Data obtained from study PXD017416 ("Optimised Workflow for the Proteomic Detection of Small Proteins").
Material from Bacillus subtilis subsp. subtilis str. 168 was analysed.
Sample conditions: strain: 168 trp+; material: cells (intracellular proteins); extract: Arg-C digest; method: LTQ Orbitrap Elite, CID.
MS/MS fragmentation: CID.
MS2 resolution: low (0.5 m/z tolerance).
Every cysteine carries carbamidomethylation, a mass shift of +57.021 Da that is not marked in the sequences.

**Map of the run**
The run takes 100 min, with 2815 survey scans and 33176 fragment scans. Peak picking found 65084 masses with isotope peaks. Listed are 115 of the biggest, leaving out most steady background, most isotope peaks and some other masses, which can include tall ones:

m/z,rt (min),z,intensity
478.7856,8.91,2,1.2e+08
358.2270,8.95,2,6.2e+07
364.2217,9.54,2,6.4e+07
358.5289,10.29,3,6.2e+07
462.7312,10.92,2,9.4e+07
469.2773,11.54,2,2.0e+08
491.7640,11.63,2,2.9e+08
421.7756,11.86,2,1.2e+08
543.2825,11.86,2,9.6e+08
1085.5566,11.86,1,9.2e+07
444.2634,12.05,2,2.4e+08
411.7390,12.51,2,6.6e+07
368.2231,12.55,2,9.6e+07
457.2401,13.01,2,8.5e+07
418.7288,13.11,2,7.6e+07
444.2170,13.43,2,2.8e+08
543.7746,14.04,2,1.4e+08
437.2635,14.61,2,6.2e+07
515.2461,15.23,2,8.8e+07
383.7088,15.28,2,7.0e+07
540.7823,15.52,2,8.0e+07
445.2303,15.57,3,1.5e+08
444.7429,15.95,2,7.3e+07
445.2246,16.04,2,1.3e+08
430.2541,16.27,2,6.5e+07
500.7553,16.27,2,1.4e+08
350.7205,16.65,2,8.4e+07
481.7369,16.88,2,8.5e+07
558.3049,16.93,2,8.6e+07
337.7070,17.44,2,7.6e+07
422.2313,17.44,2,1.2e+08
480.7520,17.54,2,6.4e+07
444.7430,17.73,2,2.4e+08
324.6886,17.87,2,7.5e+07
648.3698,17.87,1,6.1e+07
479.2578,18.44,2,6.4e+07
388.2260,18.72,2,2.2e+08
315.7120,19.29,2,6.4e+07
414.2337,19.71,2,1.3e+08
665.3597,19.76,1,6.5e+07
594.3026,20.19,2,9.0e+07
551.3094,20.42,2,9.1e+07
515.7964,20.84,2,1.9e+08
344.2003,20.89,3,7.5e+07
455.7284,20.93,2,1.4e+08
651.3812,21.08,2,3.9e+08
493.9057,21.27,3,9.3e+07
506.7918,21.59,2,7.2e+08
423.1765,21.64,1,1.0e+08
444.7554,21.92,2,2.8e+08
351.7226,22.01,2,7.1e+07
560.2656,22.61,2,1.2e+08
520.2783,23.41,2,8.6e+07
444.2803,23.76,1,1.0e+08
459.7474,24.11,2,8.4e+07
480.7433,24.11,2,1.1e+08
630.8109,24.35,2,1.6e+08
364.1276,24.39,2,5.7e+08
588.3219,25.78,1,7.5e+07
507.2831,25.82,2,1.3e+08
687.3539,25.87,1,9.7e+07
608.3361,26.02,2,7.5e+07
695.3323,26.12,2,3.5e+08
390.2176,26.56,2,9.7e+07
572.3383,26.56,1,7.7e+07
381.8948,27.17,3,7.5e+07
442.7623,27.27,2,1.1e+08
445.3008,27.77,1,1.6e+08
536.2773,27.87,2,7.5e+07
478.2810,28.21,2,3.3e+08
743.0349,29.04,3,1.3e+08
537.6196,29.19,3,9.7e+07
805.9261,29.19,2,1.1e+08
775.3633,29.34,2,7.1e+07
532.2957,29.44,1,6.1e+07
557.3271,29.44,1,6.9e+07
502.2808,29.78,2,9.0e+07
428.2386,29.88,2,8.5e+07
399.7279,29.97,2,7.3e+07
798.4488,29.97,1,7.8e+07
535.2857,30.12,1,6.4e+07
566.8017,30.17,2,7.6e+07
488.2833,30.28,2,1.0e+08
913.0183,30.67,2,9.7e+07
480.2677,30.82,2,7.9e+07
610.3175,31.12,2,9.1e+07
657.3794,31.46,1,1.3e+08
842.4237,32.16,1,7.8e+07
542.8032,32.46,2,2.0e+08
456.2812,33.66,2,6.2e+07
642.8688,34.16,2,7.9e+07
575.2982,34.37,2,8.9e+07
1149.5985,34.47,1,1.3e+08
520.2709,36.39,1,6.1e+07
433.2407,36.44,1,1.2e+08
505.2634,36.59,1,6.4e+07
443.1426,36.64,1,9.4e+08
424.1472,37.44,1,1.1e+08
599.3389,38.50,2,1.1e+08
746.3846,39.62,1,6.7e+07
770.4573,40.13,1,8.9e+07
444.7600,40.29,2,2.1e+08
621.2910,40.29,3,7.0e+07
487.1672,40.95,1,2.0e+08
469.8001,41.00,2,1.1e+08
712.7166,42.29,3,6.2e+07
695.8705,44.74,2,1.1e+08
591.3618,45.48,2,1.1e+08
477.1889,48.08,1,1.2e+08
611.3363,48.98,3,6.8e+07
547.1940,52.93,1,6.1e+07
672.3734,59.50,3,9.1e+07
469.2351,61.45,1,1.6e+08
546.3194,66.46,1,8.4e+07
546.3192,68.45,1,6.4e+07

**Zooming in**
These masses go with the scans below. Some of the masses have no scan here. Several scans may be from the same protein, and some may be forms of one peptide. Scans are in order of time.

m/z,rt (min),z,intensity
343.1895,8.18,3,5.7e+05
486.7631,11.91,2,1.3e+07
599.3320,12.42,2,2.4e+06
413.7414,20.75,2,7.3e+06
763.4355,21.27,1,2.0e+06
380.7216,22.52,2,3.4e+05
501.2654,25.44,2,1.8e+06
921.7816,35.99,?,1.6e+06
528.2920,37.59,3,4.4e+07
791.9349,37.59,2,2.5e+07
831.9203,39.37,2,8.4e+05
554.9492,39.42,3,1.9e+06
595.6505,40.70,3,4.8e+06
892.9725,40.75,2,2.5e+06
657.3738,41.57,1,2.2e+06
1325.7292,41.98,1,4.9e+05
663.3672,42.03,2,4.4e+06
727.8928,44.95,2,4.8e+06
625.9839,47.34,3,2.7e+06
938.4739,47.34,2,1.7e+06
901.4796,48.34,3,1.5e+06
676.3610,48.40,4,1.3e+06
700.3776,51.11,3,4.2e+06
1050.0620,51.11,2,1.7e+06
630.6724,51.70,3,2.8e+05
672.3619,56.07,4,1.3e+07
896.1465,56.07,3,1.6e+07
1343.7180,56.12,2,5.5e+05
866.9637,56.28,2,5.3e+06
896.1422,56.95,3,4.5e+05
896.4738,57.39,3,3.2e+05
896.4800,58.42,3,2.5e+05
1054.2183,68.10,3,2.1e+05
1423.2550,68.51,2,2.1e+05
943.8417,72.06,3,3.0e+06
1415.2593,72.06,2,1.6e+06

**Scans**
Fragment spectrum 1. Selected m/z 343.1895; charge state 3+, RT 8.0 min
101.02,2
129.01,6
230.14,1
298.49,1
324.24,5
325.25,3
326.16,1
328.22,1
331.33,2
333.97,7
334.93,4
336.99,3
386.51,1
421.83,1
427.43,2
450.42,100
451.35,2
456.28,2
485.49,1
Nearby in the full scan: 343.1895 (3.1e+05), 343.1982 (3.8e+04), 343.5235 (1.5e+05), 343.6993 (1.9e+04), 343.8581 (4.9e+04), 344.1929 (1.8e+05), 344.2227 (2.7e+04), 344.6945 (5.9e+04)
What each peak is: 450.42 is y9^2 | 324.24 is y10^3
Best match: GAGANPEVGKK
How sure: moderate

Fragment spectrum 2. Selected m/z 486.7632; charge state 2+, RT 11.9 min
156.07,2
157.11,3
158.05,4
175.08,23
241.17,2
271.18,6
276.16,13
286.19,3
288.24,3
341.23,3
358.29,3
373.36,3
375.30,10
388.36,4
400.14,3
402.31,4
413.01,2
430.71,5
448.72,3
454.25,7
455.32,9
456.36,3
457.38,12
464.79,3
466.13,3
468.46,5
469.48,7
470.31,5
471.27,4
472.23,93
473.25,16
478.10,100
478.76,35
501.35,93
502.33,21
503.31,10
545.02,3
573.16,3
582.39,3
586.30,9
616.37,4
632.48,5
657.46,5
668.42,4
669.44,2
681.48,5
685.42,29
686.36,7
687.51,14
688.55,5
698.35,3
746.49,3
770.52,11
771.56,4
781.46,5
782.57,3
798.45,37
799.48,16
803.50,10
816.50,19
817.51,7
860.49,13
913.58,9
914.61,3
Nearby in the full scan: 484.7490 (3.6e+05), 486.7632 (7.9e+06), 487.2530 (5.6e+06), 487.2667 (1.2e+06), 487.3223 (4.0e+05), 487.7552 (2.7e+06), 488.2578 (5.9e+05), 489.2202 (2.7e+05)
What each peak is: 175.08 is y1 | 288.24 is y2 | 501.35 is y4 | 616.37 is y5 | 687.51 is y6 | 816.50 is y7 | 286.19 is b2 | 472.23 is b4 | 586.30 is b5 | 685.42 is b6 | 798.45 is b7 | 157.11 is y1-18 | 271.18 is y2-17 | 454.25 is b4-18 | 455.32 is b4-17 | 668.42 is b6-17 | 781.46 is b7-17 | 478.10 is precursor-18^2 | 456.36 is b4-17 M+1 | 473.25 is b4 M+1 | 502.33 is y4 M+1 | 686.36 is b6 M+1 | 688.55 is y6 M+1 | 817.51 is y7 M+1
Best match: READNVLR
How sure: very strong

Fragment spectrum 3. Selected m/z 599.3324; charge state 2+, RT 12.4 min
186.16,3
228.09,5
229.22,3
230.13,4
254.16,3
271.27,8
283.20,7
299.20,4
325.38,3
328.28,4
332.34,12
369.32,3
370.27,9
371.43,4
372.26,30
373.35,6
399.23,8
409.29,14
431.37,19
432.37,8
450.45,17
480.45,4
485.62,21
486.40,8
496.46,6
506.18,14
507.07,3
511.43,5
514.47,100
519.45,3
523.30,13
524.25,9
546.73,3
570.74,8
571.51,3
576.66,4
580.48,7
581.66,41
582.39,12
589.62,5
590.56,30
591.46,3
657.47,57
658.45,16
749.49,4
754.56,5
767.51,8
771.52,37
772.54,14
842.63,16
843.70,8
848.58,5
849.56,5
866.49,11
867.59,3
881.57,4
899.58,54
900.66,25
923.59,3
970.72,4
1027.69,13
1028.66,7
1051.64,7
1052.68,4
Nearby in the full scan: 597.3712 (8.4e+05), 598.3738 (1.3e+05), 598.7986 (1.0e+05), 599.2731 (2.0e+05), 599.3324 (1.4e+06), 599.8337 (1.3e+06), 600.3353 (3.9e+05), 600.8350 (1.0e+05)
What each peak is: 332.34 is y3 | 431.37 is y4 | 657.47 is y6 | 771.52 is y7 | 842.63 is y8 | 899.58 is y9 | 450.45 is y9^2 | 970.72 is y10 | 1027.69 is y11 | 514.47 is y11^2 | 228.09 is b3 | 299.20 is b4 | 767.51 is b9 | 866.49 is b10 | 923.59 is b11 | 1051.64 is b12 | 754.56 is y7-17 | 881.57 is y9-18 | 409.29 is b6-18 | 523.30 is b7-18 | 749.49 is b9-18 | 848.58 is b10-18 | 849.56 is b10-17 | 271.27 is a4 | 328.28 is a5 | 590.56 is precursor-18^2 | 658.45 is y6 M+1 | 772.54 is y7 M+1 | 843.70 is y8 M+1 | 867.59 is b10 M+1 | 900.66 is y9 M+1 | 1028.66 is y11 M+1 | 1052.68 is b12 M+1
Best match: GLGAGANPEVGKK
How sure: very strong

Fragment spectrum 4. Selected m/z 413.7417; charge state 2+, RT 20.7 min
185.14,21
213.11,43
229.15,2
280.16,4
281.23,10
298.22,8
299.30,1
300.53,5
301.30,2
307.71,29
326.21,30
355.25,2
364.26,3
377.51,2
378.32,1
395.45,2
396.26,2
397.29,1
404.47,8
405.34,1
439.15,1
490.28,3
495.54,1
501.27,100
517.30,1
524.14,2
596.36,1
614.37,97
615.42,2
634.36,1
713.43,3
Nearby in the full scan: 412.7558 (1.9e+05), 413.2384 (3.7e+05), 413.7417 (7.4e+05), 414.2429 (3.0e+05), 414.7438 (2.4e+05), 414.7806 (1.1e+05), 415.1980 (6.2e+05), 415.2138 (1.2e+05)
What each peak is: 501.27 is y4 | 614.37 is y5 | 307.71 is y5^2 | 713.43 is y6 | 213.11 is b2 | 326.21 is b3 | 185.14 is a2 | 298.22 is a3 | 395.45 is a4 | 404.47 is precursor-18^2 | 615.42 is y5 M+1
Best match: IVIPNDR
How sure: very strong

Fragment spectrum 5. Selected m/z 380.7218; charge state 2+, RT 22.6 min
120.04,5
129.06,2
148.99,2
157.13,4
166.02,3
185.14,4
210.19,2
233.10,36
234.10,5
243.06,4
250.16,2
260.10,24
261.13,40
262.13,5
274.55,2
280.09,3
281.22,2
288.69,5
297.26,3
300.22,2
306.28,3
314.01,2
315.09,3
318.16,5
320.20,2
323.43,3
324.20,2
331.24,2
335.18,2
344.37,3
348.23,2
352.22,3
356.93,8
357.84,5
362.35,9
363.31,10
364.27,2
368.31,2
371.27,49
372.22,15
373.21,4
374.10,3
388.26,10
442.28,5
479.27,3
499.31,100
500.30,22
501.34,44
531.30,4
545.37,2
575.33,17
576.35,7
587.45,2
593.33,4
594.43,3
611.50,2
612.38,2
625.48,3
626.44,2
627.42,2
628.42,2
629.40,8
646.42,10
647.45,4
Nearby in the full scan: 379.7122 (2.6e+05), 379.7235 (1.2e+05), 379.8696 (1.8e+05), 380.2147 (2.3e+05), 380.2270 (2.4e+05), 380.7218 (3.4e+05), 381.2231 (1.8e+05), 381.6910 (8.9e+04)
What each peak is: 331.24 is y3 | 388.26 is y4 | 501.34 is y5 | 260.10 is b2 | 373.21 is b3 | 243.06 is b2-17
Best match: MQIGAKL
How sure: strong

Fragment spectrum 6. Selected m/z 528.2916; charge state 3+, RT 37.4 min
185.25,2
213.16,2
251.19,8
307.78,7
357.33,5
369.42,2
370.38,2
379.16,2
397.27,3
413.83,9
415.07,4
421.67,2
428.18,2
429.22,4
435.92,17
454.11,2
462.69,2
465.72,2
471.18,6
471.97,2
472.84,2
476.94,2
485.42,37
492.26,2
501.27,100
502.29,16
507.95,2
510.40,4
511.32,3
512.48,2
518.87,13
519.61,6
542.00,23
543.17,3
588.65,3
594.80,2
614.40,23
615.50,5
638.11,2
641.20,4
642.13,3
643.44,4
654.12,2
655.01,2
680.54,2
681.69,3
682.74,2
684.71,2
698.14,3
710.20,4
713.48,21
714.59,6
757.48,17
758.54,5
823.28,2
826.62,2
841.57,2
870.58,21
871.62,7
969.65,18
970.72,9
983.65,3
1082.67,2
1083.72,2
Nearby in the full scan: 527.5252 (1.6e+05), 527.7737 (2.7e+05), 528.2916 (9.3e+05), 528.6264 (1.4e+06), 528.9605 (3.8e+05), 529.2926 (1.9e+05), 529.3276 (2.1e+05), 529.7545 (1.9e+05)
Against scan 4, this peptide measures about 756.38 Da heavier. Recurring here: scan 4's y4, y5, y5^2 and y6. Shifted by that mass: that scan's b2 to 969.65 (b9 here), b3 to 1082.67 (b10 here).
What each peak is: 501.27 is y4 | 251.19 is y4^2 | 614.40 is y5 | 307.78 is y5^2 | 713.48 is y6 | 357.33 is y6^2 | 826.62 is y7 | 413.83 is y7^2 | 428.18 is b4 | 757.48 is b7 | 870.58 is b8 | 435.92 is b8^2 | 969.65 is b9 | 485.42 is b9^2 | 1082.67 is b10 | 542.00 is b10^2 | 502.29 is y4 M+1 | 615.50 is y5 M+1 | 714.59 is y6 M+1 | 758.54 is b7 M+1 | 871.62 is b8 M+1 | 970.72 is b9 M+1 | 1083.72 is b10 M+1
Best match: KEAVDTLIVIPNDR
How sure: strong

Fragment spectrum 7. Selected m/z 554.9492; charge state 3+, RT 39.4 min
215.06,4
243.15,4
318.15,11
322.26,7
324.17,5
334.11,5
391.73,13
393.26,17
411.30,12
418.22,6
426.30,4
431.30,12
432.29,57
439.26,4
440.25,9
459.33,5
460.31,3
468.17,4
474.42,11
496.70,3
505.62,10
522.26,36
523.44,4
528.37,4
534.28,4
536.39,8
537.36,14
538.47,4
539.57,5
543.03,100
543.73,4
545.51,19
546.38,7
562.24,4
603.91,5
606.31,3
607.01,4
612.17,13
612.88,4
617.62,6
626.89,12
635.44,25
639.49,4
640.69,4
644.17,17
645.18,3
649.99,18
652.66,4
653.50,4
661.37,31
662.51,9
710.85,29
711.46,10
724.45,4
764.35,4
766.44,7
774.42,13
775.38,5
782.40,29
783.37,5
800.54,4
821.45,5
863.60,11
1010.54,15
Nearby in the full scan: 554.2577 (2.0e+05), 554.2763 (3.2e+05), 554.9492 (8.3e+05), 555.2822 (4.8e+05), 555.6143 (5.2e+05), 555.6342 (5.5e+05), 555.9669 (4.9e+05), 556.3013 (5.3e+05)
What each peak is: 322.26 is y2 | 393.26 is y3 | 522.26 is y4 | 635.44 is y5 | 318.15 is y5^2 | 766.44 is y6 | 863.60 is y7 | 432.29 is y7^2 | 603.91 is y10^2 | 661.37 is y11^2 | 710.85 is y12^2 | 243.15 is b2 | 800.54 is b7 | 439.26 is b4-18 | 782.40 is b7-18 | 391.73 is b7-18^2 | 1010.54 is b9-18 | 626.89 is b11-18^2 | 440.25 is b8-18^2 or b4-17 | 523.44 is y4 M+1 | 783.37 is b7-18 M+1
Best match: EIVDKNTPMLEAFR
How sure: strong

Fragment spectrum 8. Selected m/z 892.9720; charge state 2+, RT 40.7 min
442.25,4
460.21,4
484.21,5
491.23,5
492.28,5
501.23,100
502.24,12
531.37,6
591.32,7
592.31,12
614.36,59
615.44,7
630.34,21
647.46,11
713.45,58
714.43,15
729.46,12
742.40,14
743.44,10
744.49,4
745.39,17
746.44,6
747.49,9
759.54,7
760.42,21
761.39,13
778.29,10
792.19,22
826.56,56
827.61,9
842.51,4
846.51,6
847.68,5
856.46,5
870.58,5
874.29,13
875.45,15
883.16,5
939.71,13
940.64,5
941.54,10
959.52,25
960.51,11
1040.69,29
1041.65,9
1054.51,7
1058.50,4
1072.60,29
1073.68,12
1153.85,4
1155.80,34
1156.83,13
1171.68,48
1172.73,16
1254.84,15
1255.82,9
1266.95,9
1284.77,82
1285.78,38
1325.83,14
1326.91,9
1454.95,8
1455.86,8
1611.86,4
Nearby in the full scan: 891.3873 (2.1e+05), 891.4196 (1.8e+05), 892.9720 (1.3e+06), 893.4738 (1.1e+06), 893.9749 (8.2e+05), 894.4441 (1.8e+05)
Relative to scan 6, the neutral mass is about 202.08 Da heavier. The peaks in common include scan 6's y4, y5, y6 and y7. Shifted by that mass: that scan's b4 to 630.34 (b6 here), b7 to 959.52 (b9 here), b8 to 1072.60 (b10 here), b9 to 1171.68 (b11 here), b10 to 1284.77 (b12 here).
What each peak is: 501.23 is y4 | 614.36 is y5 | 713.45 is y6 | 826.56 is y7 | 939.71 is y8 | 1040.69 is y9 | 1155.80 is y10 | 1254.84 is y11 | 1325.83 is y12 | 1454.95 is y13 | 792.19 is y14^2 | 460.21 is b4 | 531.37 is b5 | 630.34 is b6 | 745.39 is b7 | 846.51 is b8 | 959.52 is b9 | 1072.60 is b10 | 1171.68 is b11 | 1284.77 is b12 | 484.21 is y4-17 | 442.25 is b4-18 | 941.54 is b9-18 | 1054.51 is b10-18 | 502.24 is y4 M+1 | 615.44 is y5 M+1 | 714.43 is y6 M+1 | 746.44 is b7 M+1 | 827.61 is y7 M+1 | 940.64 is y8 M+1 | 960.51 is b9 M+1 | 1041.65 is y9 M+1 | 1073.68 is b10 M+1 | 1156.83 is y10 M+1 | 1172.73 is b11 M+1 | 1255.82 is y11 M+1 | 1285.78 is b12 M+1 | 1326.91 is y12 M+1 | 1455.86 is y13 M+1
Best match: AMKEAVDTLIVIPNDR
How sure: strong

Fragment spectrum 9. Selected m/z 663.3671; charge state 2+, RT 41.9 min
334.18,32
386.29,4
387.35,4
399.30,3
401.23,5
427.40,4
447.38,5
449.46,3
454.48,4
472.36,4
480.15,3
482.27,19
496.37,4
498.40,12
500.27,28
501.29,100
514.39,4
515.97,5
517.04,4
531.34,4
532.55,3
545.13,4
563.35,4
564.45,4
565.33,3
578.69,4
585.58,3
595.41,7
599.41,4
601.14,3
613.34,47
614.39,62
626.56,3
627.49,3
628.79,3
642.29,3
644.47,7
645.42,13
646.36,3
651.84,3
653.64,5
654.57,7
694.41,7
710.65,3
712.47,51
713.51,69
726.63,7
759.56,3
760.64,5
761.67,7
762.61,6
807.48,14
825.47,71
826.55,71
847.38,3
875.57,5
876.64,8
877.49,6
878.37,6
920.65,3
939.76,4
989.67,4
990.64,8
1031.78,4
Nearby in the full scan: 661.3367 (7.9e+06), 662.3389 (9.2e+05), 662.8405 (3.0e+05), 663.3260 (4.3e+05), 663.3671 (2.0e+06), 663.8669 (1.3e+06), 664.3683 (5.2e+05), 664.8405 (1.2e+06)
Compared with scan 6, the neutral mass is about 257.13 Da lighter. The peaks in common include scan 6's y4, y5, y6 and y7. Shifted by that mass: scan 6's b7 to 500.27 (b5 here), b8 to 613.34 (b6 here), b9 to 712.47 (b7 here), b10 to 825.47 (b8 here).
What each peak is: 501.29 is y4 | 614.39 is y5 | 713.51 is y6 | 826.55 is y7 | 500.27 is b5 | 613.34 is b6 | 712.47 is b7 | 825.47 is b8 | 386.29 is y3-18 | 482.27 is b5-18 | 595.41 is b6-18 | 694.41 is b7-18 | 807.48 is b8-18 | 472.36 is a5
Best match: AVDTLIVIPNDR
How sure: strong

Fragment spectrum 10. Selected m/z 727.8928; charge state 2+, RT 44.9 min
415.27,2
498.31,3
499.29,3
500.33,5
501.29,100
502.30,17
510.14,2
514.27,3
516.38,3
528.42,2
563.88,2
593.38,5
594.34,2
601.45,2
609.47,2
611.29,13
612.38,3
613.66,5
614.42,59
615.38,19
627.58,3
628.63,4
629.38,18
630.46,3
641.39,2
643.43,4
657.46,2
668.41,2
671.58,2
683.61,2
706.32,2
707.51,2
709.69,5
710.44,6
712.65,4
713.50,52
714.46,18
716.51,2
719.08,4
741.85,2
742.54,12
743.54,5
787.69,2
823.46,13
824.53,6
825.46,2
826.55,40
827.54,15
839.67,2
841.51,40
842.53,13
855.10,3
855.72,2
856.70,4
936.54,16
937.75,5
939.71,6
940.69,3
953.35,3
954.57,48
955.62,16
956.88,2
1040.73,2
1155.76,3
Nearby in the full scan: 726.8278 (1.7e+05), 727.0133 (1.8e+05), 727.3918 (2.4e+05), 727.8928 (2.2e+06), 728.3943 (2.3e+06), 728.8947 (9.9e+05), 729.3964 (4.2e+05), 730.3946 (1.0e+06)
Relative to scan 6, this peptide measures about 128.08 Da lighter. The peaks in common include scan 6's y4, y5, y6 and y7. Shifted by that mass: that scan's b7 to 629.38 (b6 here), b8 to 742.54 (b7 here), b9 to 841.51 (b8 here), b10 to 954.57 (b9 here).
What each peak is: 501.29 is y4 | 614.42 is y5 | 713.50 is y6 | 826.55 is y7 | 939.71 is y8 | 1040.73 is y9 | 1155.76 is y10 | 415.27 is b4 | 516.38 is b5 | 629.38 is b6 | 742.54 is b7 | 841.51 is b8 | 954.57 is b9 | 498.31 is b5-18 | 611.29 is b6-18 | 823.46 is b8-18 | 936.54 is b9-18 | 502.30 is y4 M+1 | 612.38 is b6-18 M+1 | 615.38 is y5 M+1 | 630.46 is b6 M+1 | 714.46 is y6 M+1 | 743.54 is b7 M+1 | 824.53 is b8-18 M+1 | 827.54 is y7 M+1 | 842.53 is b8 M+1 | 940.69 is y8 M+1 | 955.62 is b9 M+1
Best match: EAVDTLIVIPNDR
How sure: very strong

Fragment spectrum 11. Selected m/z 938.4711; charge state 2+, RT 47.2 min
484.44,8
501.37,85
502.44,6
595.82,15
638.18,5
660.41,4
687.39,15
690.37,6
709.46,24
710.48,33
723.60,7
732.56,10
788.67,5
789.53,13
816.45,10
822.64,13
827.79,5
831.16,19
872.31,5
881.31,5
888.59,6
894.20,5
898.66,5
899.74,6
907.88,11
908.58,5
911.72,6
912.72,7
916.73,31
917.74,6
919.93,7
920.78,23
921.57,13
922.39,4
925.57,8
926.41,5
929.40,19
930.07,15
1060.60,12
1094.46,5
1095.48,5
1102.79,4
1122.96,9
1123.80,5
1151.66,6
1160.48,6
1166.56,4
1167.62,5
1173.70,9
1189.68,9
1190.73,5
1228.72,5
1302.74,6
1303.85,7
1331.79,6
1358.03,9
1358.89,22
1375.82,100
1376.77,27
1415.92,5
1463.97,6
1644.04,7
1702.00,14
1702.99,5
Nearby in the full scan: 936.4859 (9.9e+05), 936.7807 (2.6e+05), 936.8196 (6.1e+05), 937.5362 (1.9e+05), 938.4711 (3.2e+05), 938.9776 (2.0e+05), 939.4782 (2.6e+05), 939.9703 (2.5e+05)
Compared with scan 2, the neutral mass is about 903.42 Da heavier. The peaks in common include scan 2's y4, y6 and y7. Shifted by that mass: scan 2's b2 to 1189.68 (b10 here), b4 to 1375.82 (b12 here), b7 to 1702.00 (b15 here).
What each peak is: 501.37 is y4 | 687.39 is y6 | 816.45 is y7 | 660.41 is y11^2 | 831.16 is y14^2 | 1060.60 is b9 | 1189.68 is b10 | 1375.82 is b12 | 1702.00 is b15 | 484.44 is y4-17 | 1173.70 is y10-17 | 1302.74 is y11-17 | 929.40 is precursor-18^2 | 502.44 is y4 M+1 | 1376.77 is b12 M+1 | 1702.99 is b15 M+1
Best match: NTPMLEAFREADNVLR
How sure: very strong

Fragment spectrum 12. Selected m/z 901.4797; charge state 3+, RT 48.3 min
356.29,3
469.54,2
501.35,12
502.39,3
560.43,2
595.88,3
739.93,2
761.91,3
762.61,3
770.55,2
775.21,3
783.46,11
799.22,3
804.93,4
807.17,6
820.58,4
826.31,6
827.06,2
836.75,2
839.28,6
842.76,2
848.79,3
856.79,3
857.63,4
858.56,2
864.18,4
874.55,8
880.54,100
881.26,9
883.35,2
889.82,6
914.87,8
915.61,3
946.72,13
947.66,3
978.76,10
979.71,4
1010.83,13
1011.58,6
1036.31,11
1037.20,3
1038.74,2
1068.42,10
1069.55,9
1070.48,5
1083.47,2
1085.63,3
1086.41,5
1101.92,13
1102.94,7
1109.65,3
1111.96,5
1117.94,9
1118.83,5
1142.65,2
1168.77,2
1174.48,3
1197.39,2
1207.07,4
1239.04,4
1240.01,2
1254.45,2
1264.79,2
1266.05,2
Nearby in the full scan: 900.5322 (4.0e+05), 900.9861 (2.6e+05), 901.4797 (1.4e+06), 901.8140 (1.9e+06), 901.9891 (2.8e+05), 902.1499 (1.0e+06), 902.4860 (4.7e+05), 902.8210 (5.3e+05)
What each peak is: 501.35 is y4 | 946.72 is y16^2 | 1010.83 is y17^2 | 1068.42 is y18^2 | 1117.94 is y19^2 | 356.29 is b3 | 1101.92 is b19^2 | 880.54 is y15-18^2 | 881.26 is y15-17^2 | 502.39 is y4 M+1
Best match: ILEIVDKNTPM[Oxidation]LEAFREADNVLR
How sure: very strong

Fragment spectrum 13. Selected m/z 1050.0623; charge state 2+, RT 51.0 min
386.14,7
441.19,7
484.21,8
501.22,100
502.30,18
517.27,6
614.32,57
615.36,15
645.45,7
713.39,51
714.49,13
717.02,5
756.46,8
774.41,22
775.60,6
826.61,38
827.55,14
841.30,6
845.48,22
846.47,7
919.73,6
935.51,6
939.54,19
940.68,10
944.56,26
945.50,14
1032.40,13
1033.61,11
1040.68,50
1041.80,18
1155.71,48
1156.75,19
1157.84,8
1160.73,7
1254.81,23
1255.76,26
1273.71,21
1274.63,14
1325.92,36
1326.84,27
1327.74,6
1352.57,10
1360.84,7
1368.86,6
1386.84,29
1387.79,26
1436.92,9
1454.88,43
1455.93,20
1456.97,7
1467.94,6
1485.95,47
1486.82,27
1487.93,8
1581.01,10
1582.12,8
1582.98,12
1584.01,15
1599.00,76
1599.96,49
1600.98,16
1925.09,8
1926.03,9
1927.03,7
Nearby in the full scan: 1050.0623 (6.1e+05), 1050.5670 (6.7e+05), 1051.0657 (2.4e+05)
Relative to scan 8, the neutral mass is about 314.18 Da heavier. Recurring here: that scan's y6, y7, y8, y9, y10, y11, y12 and y13. Moved by the same mass: that scan's b4 to 774.41 (b8 here), b5 to 845.48 (b9 here), b6 to 944.56 (b10 here), b8 to 1160.73 (b12 here), b9 to 1273.71 (b13 here).
What each peak is: 501.22 is y4 | 614.32 is y5 | 713.39 is y6 | 826.61 is y7 | 939.54 is y8 | 1040.68 is y9 | 1155.71 is y10 | 1254.81 is y11 | 1325.92 is y12 | 1454.88 is y13 | 1582.98 is y14 | 517.27 is b6 | 645.45 is b7 | 774.41 is b8 | 845.48 is b9 | 944.56 is b10 | 1160.73 is b12 | 1273.71 is b13 | 1386.84 is b14 | 1485.95 is b15 | 1599.00 is b16 | 1925.09 is b19 | 484.21 is y4-17 | 1436.92 is y13-18 | 756.46 is b8-18 | 1255.76 is b13-18 | 1368.86 is b14-18 | 1467.94 is b15-18 | 1581.01 is b16-18 | 502.30 is y4 M+1 | 615.36 is y5 M+1 | 714.49 is y6 M+1 | 775.60 is b8 M+1 | 846.47 is b9 M+1 | 940.68 is y8 M+1 | 945.50 is b10 M+1 | 1041.80 is y9 M+1 | 1156.75 is y10 M+1 | 1274.63 is b13 M+1 | 1326.84 is y12 M+1 | 1387.79 is b14 M+1 | 1455.93 is y13 M+1 | 1486.82 is b15 M+1 | 1582.12 is b16-18 M+1 | 1599.96 is b16 M+1 | 1926.03 is b19 M+1
Best match: GGISAMKEAVDTLIVIPNDR
How sure: very strong

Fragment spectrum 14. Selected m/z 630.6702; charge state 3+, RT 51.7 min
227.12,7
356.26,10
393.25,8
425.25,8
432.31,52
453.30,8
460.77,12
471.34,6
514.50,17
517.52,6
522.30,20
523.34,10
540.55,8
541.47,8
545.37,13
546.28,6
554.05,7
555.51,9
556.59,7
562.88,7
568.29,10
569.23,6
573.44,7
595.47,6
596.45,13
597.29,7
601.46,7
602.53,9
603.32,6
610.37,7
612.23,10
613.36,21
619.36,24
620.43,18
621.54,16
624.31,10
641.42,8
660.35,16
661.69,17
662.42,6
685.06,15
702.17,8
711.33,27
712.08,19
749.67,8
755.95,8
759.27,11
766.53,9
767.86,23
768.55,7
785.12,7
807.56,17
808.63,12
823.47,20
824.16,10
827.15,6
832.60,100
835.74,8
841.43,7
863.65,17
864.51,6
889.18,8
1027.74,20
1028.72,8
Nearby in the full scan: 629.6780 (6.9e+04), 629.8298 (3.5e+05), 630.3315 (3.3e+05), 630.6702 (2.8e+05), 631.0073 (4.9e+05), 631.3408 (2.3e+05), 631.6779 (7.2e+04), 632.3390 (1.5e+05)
Relative to scan 7, this peptide measures about 227.16 Da heavier. The peaks in common include scan 7's y3, y4, y6, y7, y7^2 and y12^2. Shifted by that mass: scan 7's b7 to 1027.74 (b9 here).
What each peak is: 393.25 is y3 | 522.30 is y4 | 766.53 is y6 | 863.65 is y7 | 432.31 is y7^2 | 711.33 is y12^2 | 767.86 is y13^2 | 832.60 is y14^2 | 555.51 is y14^3 | 889.18 is y15^2 | 227.12 is b2 | 356.26 is b3 | 568.29 is b5 | 1027.74 is b9 | 514.50 is b9^2 | 562.88 is b10^2 | 685.06 is b12^2 | 749.67 is b13^2 | 785.12 is b14^2 | 595.47 is y10-18^2 | 554.05 is b10-18^2 | 864.51 is y7 M+1 | 1028.72 is b9 M+1
Best match: ILEIVDKN[Deamidated]TPMLEAFR
How sure: strong

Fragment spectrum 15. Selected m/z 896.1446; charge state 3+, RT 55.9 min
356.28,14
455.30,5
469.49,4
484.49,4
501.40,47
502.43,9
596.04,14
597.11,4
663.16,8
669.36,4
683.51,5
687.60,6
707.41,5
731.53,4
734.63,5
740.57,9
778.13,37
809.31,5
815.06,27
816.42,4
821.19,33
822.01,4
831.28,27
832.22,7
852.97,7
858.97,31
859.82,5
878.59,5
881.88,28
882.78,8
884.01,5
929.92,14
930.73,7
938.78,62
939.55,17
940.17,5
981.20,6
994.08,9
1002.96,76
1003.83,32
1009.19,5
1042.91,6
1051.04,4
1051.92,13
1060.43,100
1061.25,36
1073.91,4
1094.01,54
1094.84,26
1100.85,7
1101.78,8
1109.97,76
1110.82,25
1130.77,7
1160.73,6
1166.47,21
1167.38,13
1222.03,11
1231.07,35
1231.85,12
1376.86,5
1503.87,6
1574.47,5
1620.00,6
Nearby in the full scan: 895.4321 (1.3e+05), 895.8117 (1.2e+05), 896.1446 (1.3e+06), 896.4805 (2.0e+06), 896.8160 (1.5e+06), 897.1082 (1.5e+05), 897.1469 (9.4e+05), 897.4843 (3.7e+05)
Compared with scan 12, this peptide measures about 16.01 Da lighter. Shared peaks include that scan's b3 and y4. Moved by the same mass, divided by the ion's charge: that scan's b19^2 to 1094.01, y16^2 to 938.78, y17^2 to 1002.96, y18^2 to 1060.43, y19^2 to 1109.97.
What each peak is: 501.40 is y4 | 816.42 is y7 | 596.04 is y10^2 | 831.28 is y14^2 | 881.88 is y15^2 | 938.78 is y16^2 | 1002.96 is y17^2 | 1060.43 is y18^2 | 1109.97 is y19^2 | 1166.47 is y20^2 | 778.13 is y20^3 | 1231.07 is y21^2 | 821.19 is y21^3 | 356.28 is b3 | 469.49 is b4 | 683.51 is b6 | 1094.01 is b19^2 | 669.36 is y6-18 | 1051.04 is y18-18^2 | 929.92 is y16-17^2 or y16-18^2 | 1222.03 is y21-18^2 or y21-17^2 | 502.43 is y4 M+1
Best match: ILEIVDKNTPMLEAFREADNVLR
How sure: very strong

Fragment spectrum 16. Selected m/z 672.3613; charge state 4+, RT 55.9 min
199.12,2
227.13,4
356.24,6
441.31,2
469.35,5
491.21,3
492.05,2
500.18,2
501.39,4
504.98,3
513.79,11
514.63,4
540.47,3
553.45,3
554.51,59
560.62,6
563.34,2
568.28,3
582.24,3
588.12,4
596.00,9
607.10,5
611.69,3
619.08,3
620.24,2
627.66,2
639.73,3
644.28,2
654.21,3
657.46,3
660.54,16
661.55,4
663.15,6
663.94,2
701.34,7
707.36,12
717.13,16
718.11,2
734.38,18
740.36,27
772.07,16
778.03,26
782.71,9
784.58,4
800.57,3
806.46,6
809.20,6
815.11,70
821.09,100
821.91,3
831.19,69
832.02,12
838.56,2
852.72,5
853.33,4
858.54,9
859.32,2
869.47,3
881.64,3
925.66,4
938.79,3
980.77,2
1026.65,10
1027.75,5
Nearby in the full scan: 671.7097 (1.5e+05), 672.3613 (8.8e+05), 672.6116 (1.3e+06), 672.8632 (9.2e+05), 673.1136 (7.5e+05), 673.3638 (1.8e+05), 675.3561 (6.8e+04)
Same neutral mass as scan 15, in a different charge state and at about the same time. Recurring here: scan 15's b3, b4, y4, y10^2, y14^2, y15^2, y20^3 and y21^3.
What each peak is: 501.39 is y4 | 596.00 is y10^2 | 660.54 is y11^2 | 717.13 is y12^2 | 782.71 is y13^2 | 831.19 is y14^2 | 554.51 is y14^3 | 881.64 is y15^2 | 707.36 is y18^3 | 778.03 is y20^3 | 821.09 is y21^3 | 227.13 is b2 | 356.24 is b3 | 469.35 is b4 | 568.28 is b5 | 925.66 is b8 | 1026.65 is b9 | 513.79 is b9^2 | 784.58 is b14^2 | 199.12 is a2 | 734.38 is y19-18^3 or y19-17^3 | 815.11 is y21-18^3 or y21-17^3 | 1027.75 is b9 M+1
Best match: ILEIVDKNTPMLEAFREADNVLR
How sure: very strong

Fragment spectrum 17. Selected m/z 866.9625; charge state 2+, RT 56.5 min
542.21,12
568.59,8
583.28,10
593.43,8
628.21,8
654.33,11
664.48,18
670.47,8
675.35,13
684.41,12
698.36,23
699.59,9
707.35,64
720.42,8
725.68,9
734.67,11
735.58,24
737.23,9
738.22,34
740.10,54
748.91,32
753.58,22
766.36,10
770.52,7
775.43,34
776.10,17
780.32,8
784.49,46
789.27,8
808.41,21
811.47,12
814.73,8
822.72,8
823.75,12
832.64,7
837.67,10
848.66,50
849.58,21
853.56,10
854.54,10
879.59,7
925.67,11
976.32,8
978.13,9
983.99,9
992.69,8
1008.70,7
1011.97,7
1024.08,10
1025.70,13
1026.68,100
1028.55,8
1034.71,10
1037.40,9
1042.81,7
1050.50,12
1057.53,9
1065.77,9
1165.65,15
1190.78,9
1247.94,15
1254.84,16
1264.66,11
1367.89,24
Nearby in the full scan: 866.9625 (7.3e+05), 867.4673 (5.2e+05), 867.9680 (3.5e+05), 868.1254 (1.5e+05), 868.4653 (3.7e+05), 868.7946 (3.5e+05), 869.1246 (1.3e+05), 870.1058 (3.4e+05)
Against scan 16, this peptide measures about 953.51 Da lighter. Recurring here: scan 16's b5, b8, b9 and b14^2.
What each peak is: 707.35 is y6 | 808.41 is y7 | 1050.50 is y9 | 1165.65 is y10 | 1264.66 is y11 | 568.59 is b5 | 811.47 is b7 | 925.67 is b8 | 1026.68 is b9 | 1254.84 is b11 | 1367.89 is b12 | 748.91 is b13^2 | 784.49 is b14^2 | 1008.70 is b9-18
Best match: ILEIVDKNTPMLEAF
How sure: very strong

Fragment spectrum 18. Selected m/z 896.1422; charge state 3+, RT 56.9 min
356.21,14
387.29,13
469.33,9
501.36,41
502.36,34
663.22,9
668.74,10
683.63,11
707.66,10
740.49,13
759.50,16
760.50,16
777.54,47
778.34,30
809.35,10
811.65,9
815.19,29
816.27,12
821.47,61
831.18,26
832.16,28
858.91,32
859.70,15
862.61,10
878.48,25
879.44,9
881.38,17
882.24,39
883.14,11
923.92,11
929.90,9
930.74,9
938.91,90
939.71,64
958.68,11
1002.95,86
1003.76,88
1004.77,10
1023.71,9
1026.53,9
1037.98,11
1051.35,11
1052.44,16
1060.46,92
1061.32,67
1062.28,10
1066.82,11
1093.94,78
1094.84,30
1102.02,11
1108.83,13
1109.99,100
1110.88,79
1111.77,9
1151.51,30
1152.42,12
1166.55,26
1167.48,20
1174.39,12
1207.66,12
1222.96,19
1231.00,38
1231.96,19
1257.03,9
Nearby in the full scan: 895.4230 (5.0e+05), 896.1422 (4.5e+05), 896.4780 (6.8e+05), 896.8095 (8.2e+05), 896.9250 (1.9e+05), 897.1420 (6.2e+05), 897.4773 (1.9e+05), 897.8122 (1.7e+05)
Same precursor as scan 15. Recurring here: that scan's y14^2, y15^2, y16^2, y17^2, y18^2, y19^2, y20^2 and y21^2.
What each peak is: 387.29 is y3 | 501.36 is y4 | 831.18 is y14^2 | 881.38 is y15^2 | 938.91 is y16^2 | 1002.95 is y17^2 | 1060.46 is y18^2 | 1109.99 is y19^2 | 1166.55 is y20^2 | 1231.00 is y21^2 | 356.21 is b3 | 469.33 is b4 | 811.65 is b7 | 1026.53 is b9 | 1093.94 is b19^2 | 1257.03 is b22^2
Best match: ILEIVDKNTPMLEAFREADNVLR
How sure: very strong

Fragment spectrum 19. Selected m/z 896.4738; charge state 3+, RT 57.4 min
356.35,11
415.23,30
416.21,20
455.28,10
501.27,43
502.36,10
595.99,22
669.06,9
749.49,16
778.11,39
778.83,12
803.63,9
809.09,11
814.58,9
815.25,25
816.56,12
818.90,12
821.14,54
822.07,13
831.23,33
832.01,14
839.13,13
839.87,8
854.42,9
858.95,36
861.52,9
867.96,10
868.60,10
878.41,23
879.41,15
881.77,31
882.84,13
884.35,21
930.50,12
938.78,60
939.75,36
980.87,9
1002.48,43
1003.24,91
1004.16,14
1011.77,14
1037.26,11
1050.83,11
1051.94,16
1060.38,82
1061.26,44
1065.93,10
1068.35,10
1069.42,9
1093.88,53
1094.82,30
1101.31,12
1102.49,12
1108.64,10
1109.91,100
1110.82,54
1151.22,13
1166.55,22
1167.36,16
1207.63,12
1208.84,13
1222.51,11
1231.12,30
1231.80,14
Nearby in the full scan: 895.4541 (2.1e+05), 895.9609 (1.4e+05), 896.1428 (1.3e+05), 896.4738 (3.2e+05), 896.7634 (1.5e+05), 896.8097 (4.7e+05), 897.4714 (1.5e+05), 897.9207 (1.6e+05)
Compared with scan 16, this peptide measures about 0.98 Da heavier. The peaks in common include scan 16's b3, y4, y10^2, y14^2, y15^2, y20^3 and y21^3.
What each peak is: 501.27 is y4 | 816.56 is y7 | 595.99 is y10^2 | 831.23 is y14^2 | 881.77 is y15^2 | 938.78 is y16^2 | 1003.24 is y17^2 | 1060.38 is y18^2 | 1109.91 is y19^2 | 1166.55 is y20^2 | 778.11 is y20^3 | 1231.12 is y21^2 | 821.14 is y21^3 | 356.35 is b3 | 749.49 is b13^2 | 1093.88 is b19^2 | 1151.22 is b20^2 | 1102.49 is y9-17 | 858.95 is b15^2 or y22^3 | 502.36 is y4 M+1
Best match: ILEIVDKN[Deamidated]TPMLEAFREADNVLR
How sure: moderate

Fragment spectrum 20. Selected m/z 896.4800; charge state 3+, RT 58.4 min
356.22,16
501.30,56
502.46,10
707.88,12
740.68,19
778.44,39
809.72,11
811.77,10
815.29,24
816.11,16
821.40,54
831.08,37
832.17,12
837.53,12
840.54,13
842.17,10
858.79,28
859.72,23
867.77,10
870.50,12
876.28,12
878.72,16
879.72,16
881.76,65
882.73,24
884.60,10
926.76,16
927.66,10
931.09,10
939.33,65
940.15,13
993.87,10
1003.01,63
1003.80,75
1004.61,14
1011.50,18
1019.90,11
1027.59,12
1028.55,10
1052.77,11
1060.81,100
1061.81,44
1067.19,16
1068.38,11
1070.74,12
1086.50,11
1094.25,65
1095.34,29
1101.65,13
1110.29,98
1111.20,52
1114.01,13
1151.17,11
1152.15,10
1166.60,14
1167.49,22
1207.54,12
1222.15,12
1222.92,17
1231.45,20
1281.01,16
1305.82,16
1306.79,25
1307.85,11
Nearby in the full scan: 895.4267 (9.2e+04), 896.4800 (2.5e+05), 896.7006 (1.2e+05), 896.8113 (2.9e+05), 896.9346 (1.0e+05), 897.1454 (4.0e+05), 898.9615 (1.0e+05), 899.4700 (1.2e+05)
Relative to scan 16, the neutral mass is about 1.00 Da heavier. Recurring here: that scan's b3, y4, y14^2, y15^2, y20^3 and y21^3.
What each peak is: 501.30 is y4 | 831.08 is y14^2 | 881.76 is y15^2 | 939.33 is y16^2 | 1003.01 is y17^2 | 1060.81 is y18^2 | 1110.29 is y19^2 | 1166.60 is y20^2 | 778.44 is y20^3 | 1231.45 is y21^2 | 821.40 is y21^3 | 356.22 is b3 | 1027.59 is b9 | 1094.25 is b19^2 | 1151.17 is b20^2 | 740.68 is y19^3 or b13-18^2 | 858.79 is b15^2 or y22^3 | 502.46 is y4 M+1
Best match: ILEIVDKN[Deamidated]TPMLEAFREADNVLR
How sure: strong

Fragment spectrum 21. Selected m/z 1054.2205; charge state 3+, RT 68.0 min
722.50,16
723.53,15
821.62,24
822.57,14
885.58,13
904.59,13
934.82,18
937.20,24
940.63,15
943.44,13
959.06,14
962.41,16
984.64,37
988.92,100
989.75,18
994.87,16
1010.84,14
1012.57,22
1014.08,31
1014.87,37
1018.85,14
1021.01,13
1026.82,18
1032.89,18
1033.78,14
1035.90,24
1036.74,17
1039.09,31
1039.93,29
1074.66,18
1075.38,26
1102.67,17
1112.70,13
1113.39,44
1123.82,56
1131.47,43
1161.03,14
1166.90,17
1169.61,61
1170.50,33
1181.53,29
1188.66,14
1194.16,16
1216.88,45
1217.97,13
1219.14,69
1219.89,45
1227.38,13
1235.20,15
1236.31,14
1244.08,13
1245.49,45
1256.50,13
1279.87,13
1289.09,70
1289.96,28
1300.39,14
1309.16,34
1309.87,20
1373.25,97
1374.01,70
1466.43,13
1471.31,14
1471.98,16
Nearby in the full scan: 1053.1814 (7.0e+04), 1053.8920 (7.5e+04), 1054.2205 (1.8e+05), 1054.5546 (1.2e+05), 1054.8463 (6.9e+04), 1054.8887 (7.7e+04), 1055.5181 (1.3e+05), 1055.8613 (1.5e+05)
What each peak is: 940.63 is y17^2 | 988.92 is y18^2 | 1075.38 is y20^2 | 1131.47 is y21^2 | 1245.49 is y23^2 | 1289.09 is y24^2 | 1012.57 is b10
Best match: Q[Deamidated]GVQGISDLIATPGLINLDFADVKTIMSN[Deamidated]K
How sure: very weak
Close rivals: Q[Deamidated]GVQGISDLIATPGLIN[Deamidated]LDFADVKTIMSNK (very weak); QGVQ[Deamidated]GISDLIATPGLINLDFADVKTIMSN[Deamidated]K (very weak); QGVQGISDLIATPGLIN[Deamidated]LDFADVKTIMSNK with an M+1 precursor (very weak)

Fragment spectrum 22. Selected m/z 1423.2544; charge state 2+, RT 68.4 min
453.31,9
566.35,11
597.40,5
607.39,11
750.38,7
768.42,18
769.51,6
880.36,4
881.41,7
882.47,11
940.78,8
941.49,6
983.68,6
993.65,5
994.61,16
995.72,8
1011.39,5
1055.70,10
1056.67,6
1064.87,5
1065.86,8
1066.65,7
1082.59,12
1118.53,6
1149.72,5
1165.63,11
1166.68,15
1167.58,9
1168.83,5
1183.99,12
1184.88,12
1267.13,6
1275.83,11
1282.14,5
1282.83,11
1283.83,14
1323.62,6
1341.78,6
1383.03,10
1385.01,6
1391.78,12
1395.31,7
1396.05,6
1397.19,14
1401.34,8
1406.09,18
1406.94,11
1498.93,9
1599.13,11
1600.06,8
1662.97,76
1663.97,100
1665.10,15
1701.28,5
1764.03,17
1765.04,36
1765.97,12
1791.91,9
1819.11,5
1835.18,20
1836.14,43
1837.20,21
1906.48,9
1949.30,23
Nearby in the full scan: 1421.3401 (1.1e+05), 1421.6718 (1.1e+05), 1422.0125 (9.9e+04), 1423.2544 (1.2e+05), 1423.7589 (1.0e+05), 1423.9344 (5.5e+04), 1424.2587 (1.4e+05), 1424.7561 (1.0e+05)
What each peak is: 607.39 is y5 | 940.78 is y8 | 1055.70 is y9 | 1168.83 is y10 | 1282.83 is y11 | 1396.05 is y12 | 1662.97 is y15 | 1764.03 is y16 | 882.47 is y16^2 | 1835.18 is y17 | 1082.59 is b11 | 1183.99 is b12 | 453.31 is b5-17 | 566.35 is b6-17 | 768.42 is b8-17 | 881.41 is b9-17 | 993.65 is b10-18 | 994.61 is b10-17 | 1064.87 is b11-18 | 1065.86 is b11-17 | 1165.63 is b12-18 | 1166.68 is b12-17 | 983.68 is a10 | 769.51 is b8-17 M+1 | 995.72 is b10-17 M+1 | 1056.67 is y9 M+1 | 1167.58 is b12-17 M+1
Best match: QGVQGISDLIATPGLINLDFADVKTIM[Oxidation]
How sure: strong

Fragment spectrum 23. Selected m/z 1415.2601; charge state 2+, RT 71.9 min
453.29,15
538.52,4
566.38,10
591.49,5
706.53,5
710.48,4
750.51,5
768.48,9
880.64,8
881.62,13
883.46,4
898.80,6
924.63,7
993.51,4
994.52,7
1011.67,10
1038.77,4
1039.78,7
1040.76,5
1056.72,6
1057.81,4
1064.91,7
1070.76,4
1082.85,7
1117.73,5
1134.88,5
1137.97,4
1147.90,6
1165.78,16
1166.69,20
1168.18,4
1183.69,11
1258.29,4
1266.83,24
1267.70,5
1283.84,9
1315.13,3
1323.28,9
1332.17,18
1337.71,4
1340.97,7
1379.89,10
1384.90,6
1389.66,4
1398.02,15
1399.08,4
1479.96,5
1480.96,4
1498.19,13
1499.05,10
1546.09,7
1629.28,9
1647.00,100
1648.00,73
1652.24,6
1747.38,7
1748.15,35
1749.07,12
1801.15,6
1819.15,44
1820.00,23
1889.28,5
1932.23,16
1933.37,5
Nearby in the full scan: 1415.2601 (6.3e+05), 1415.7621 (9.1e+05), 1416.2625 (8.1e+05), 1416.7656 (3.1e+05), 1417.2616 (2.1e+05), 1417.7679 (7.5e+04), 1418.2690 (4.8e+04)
Against scan 22, this peptide measures about 15.99 Da lighter. The peaks in common include scan 22's b11 and b12. Moved by the same mass: scan 22's y5 to 591.49, y8 to 924.63, y9 to 1039.78, y11 to 1266.83, y12 to 1379.89.
What each peak is: 591.49 is y5 | 706.53 is y6 | 924.63 is y8 | 1039.78 is y9 | 1266.83 is y11 | 1379.89 is y12 | 1647.00 is y15 | 1748.15 is y16 | 1819.15 is y17 | 1932.23 is y18 | 898.80 is b9 | 1011.67 is b10 | 1082.85 is b11 | 1183.69 is b12 | 1340.97 is b26^2 | 1134.88 is y10-18 | 1801.15 is y17-18 | 453.29 is b5-17 | 566.38 is b6-17 | 768.48 is b8-17 | 880.64 is b9-18 | 881.62 is b9-17 | 1165.78 is b12-18 | 1166.69 is b12-17 | 1546.09 is b16-18 | 1889.28 is b19-17 | 1040.76 is y9 M+1 | 1267.70 is y11 M+1 | 1648.00 is y15 M+1 | 1749.07 is y16 M+1 | 1820.00 is y17 M+1 | 1933.37 is y18 M+1
Best match: QGVQGISDLIATPGLINLDFADVKTIM
How sure: very strong

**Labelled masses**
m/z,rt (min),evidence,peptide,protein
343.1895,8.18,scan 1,GAGANPEVGKK (uncertain),"ftsZ, if the peptide is right"
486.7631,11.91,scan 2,READNVLR,ftsZ
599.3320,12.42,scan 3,GLGAGANPEVGKK,ftsZ
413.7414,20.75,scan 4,IVIPNDR,ftsZ
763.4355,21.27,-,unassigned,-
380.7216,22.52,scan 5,MQIGAKL,ftsZ
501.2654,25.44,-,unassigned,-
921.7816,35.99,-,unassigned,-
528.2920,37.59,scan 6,KEAVDTLIVIPNDR,ftsZ
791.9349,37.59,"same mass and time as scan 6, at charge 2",KEAVDTLIVIPNDR,ftsZ
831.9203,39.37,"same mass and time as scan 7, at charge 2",EIVDKNTPMLEAFR,ftsZ
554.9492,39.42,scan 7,EIVDKNTPMLEAFR,ftsZ
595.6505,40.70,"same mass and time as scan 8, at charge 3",AMKEAVDTLIVIPNDR,ftsZ
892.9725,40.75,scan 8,AMKEAVDTLIVIPNDR,ftsZ
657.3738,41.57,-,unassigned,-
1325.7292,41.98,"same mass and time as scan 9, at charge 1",AVDTLIVIPNDR,ftsZ
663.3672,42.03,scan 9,AVDTLIVIPNDR,ftsZ
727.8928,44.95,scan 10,EAVDTLIVIPNDR,ftsZ
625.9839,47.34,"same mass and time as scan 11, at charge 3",NTPMLEAFREADNVLR,ftsZ
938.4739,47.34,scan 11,NTPMLEAFREADNVLR,ftsZ
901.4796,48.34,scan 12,ILEIVDKNTPM[Oxidation]LEAFREADNVLR,ftsZ
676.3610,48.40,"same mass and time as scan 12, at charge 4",ILEIVDKNTPM[Oxidation]LEAFREADNVLR,ftsZ
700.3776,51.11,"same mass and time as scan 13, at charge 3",GGISAMKEAVDTLIVIPNDR,ftsZ
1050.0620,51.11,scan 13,GGISAMKEAVDTLIVIPNDR,ftsZ
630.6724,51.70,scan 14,ILEIVDKN[Deamidated]TPMLEAFR,ftsZ
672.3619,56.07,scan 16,ILEIVDKNTPMLEAFREADNVLR,ftsZ
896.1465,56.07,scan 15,ILEIVDKNTPMLEAFREADNVLR,ftsZ
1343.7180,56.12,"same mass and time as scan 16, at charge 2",ILEIVDKNTPMLEAFREADNVLR,ftsZ
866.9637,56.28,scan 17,ILEIVDKNTPMLEAF,ftsZ
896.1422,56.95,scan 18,ILEIVDKNTPMLEAFREADNVLR,ftsZ
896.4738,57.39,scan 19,ILEIVDKN[Deamidated]TPMLEAFREADNVLR (uncertain),"ftsZ, if the peptide is right"
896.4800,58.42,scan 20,ILEIVDKN[Deamidated]TPMLEAFREADNVLR,ftsZ
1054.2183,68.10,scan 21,Q[Deamidated]GVQGISDLIATPGLINLDFADVKTIMSN[Deamidated]K (only a guess),"ftsZ, if the peptide is right"
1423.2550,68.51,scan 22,QGVQGISDLIATPGLINLDFADVKTIM[Oxidation],ftsZ
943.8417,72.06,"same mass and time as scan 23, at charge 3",QGVQGISDLIATPGLINLDFADVKTIM,ftsZ
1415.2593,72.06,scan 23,QGVQGISDLIATPGLINLDFADVKTIM,ftsZ

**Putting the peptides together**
- Scans 2, 3, 4, 5, 6, 7, 8, 9, 10, 11, 12, 13, 14, 15, 16, 17, 18, 20, 22 and 23: 15 peptides of Cell division protein FtsZ (ftsZ, P17865). These scans cover residues 59-65, 68-80 and 149-218 of its 382 residues. Scans 1, 19 and 21 may belong here too.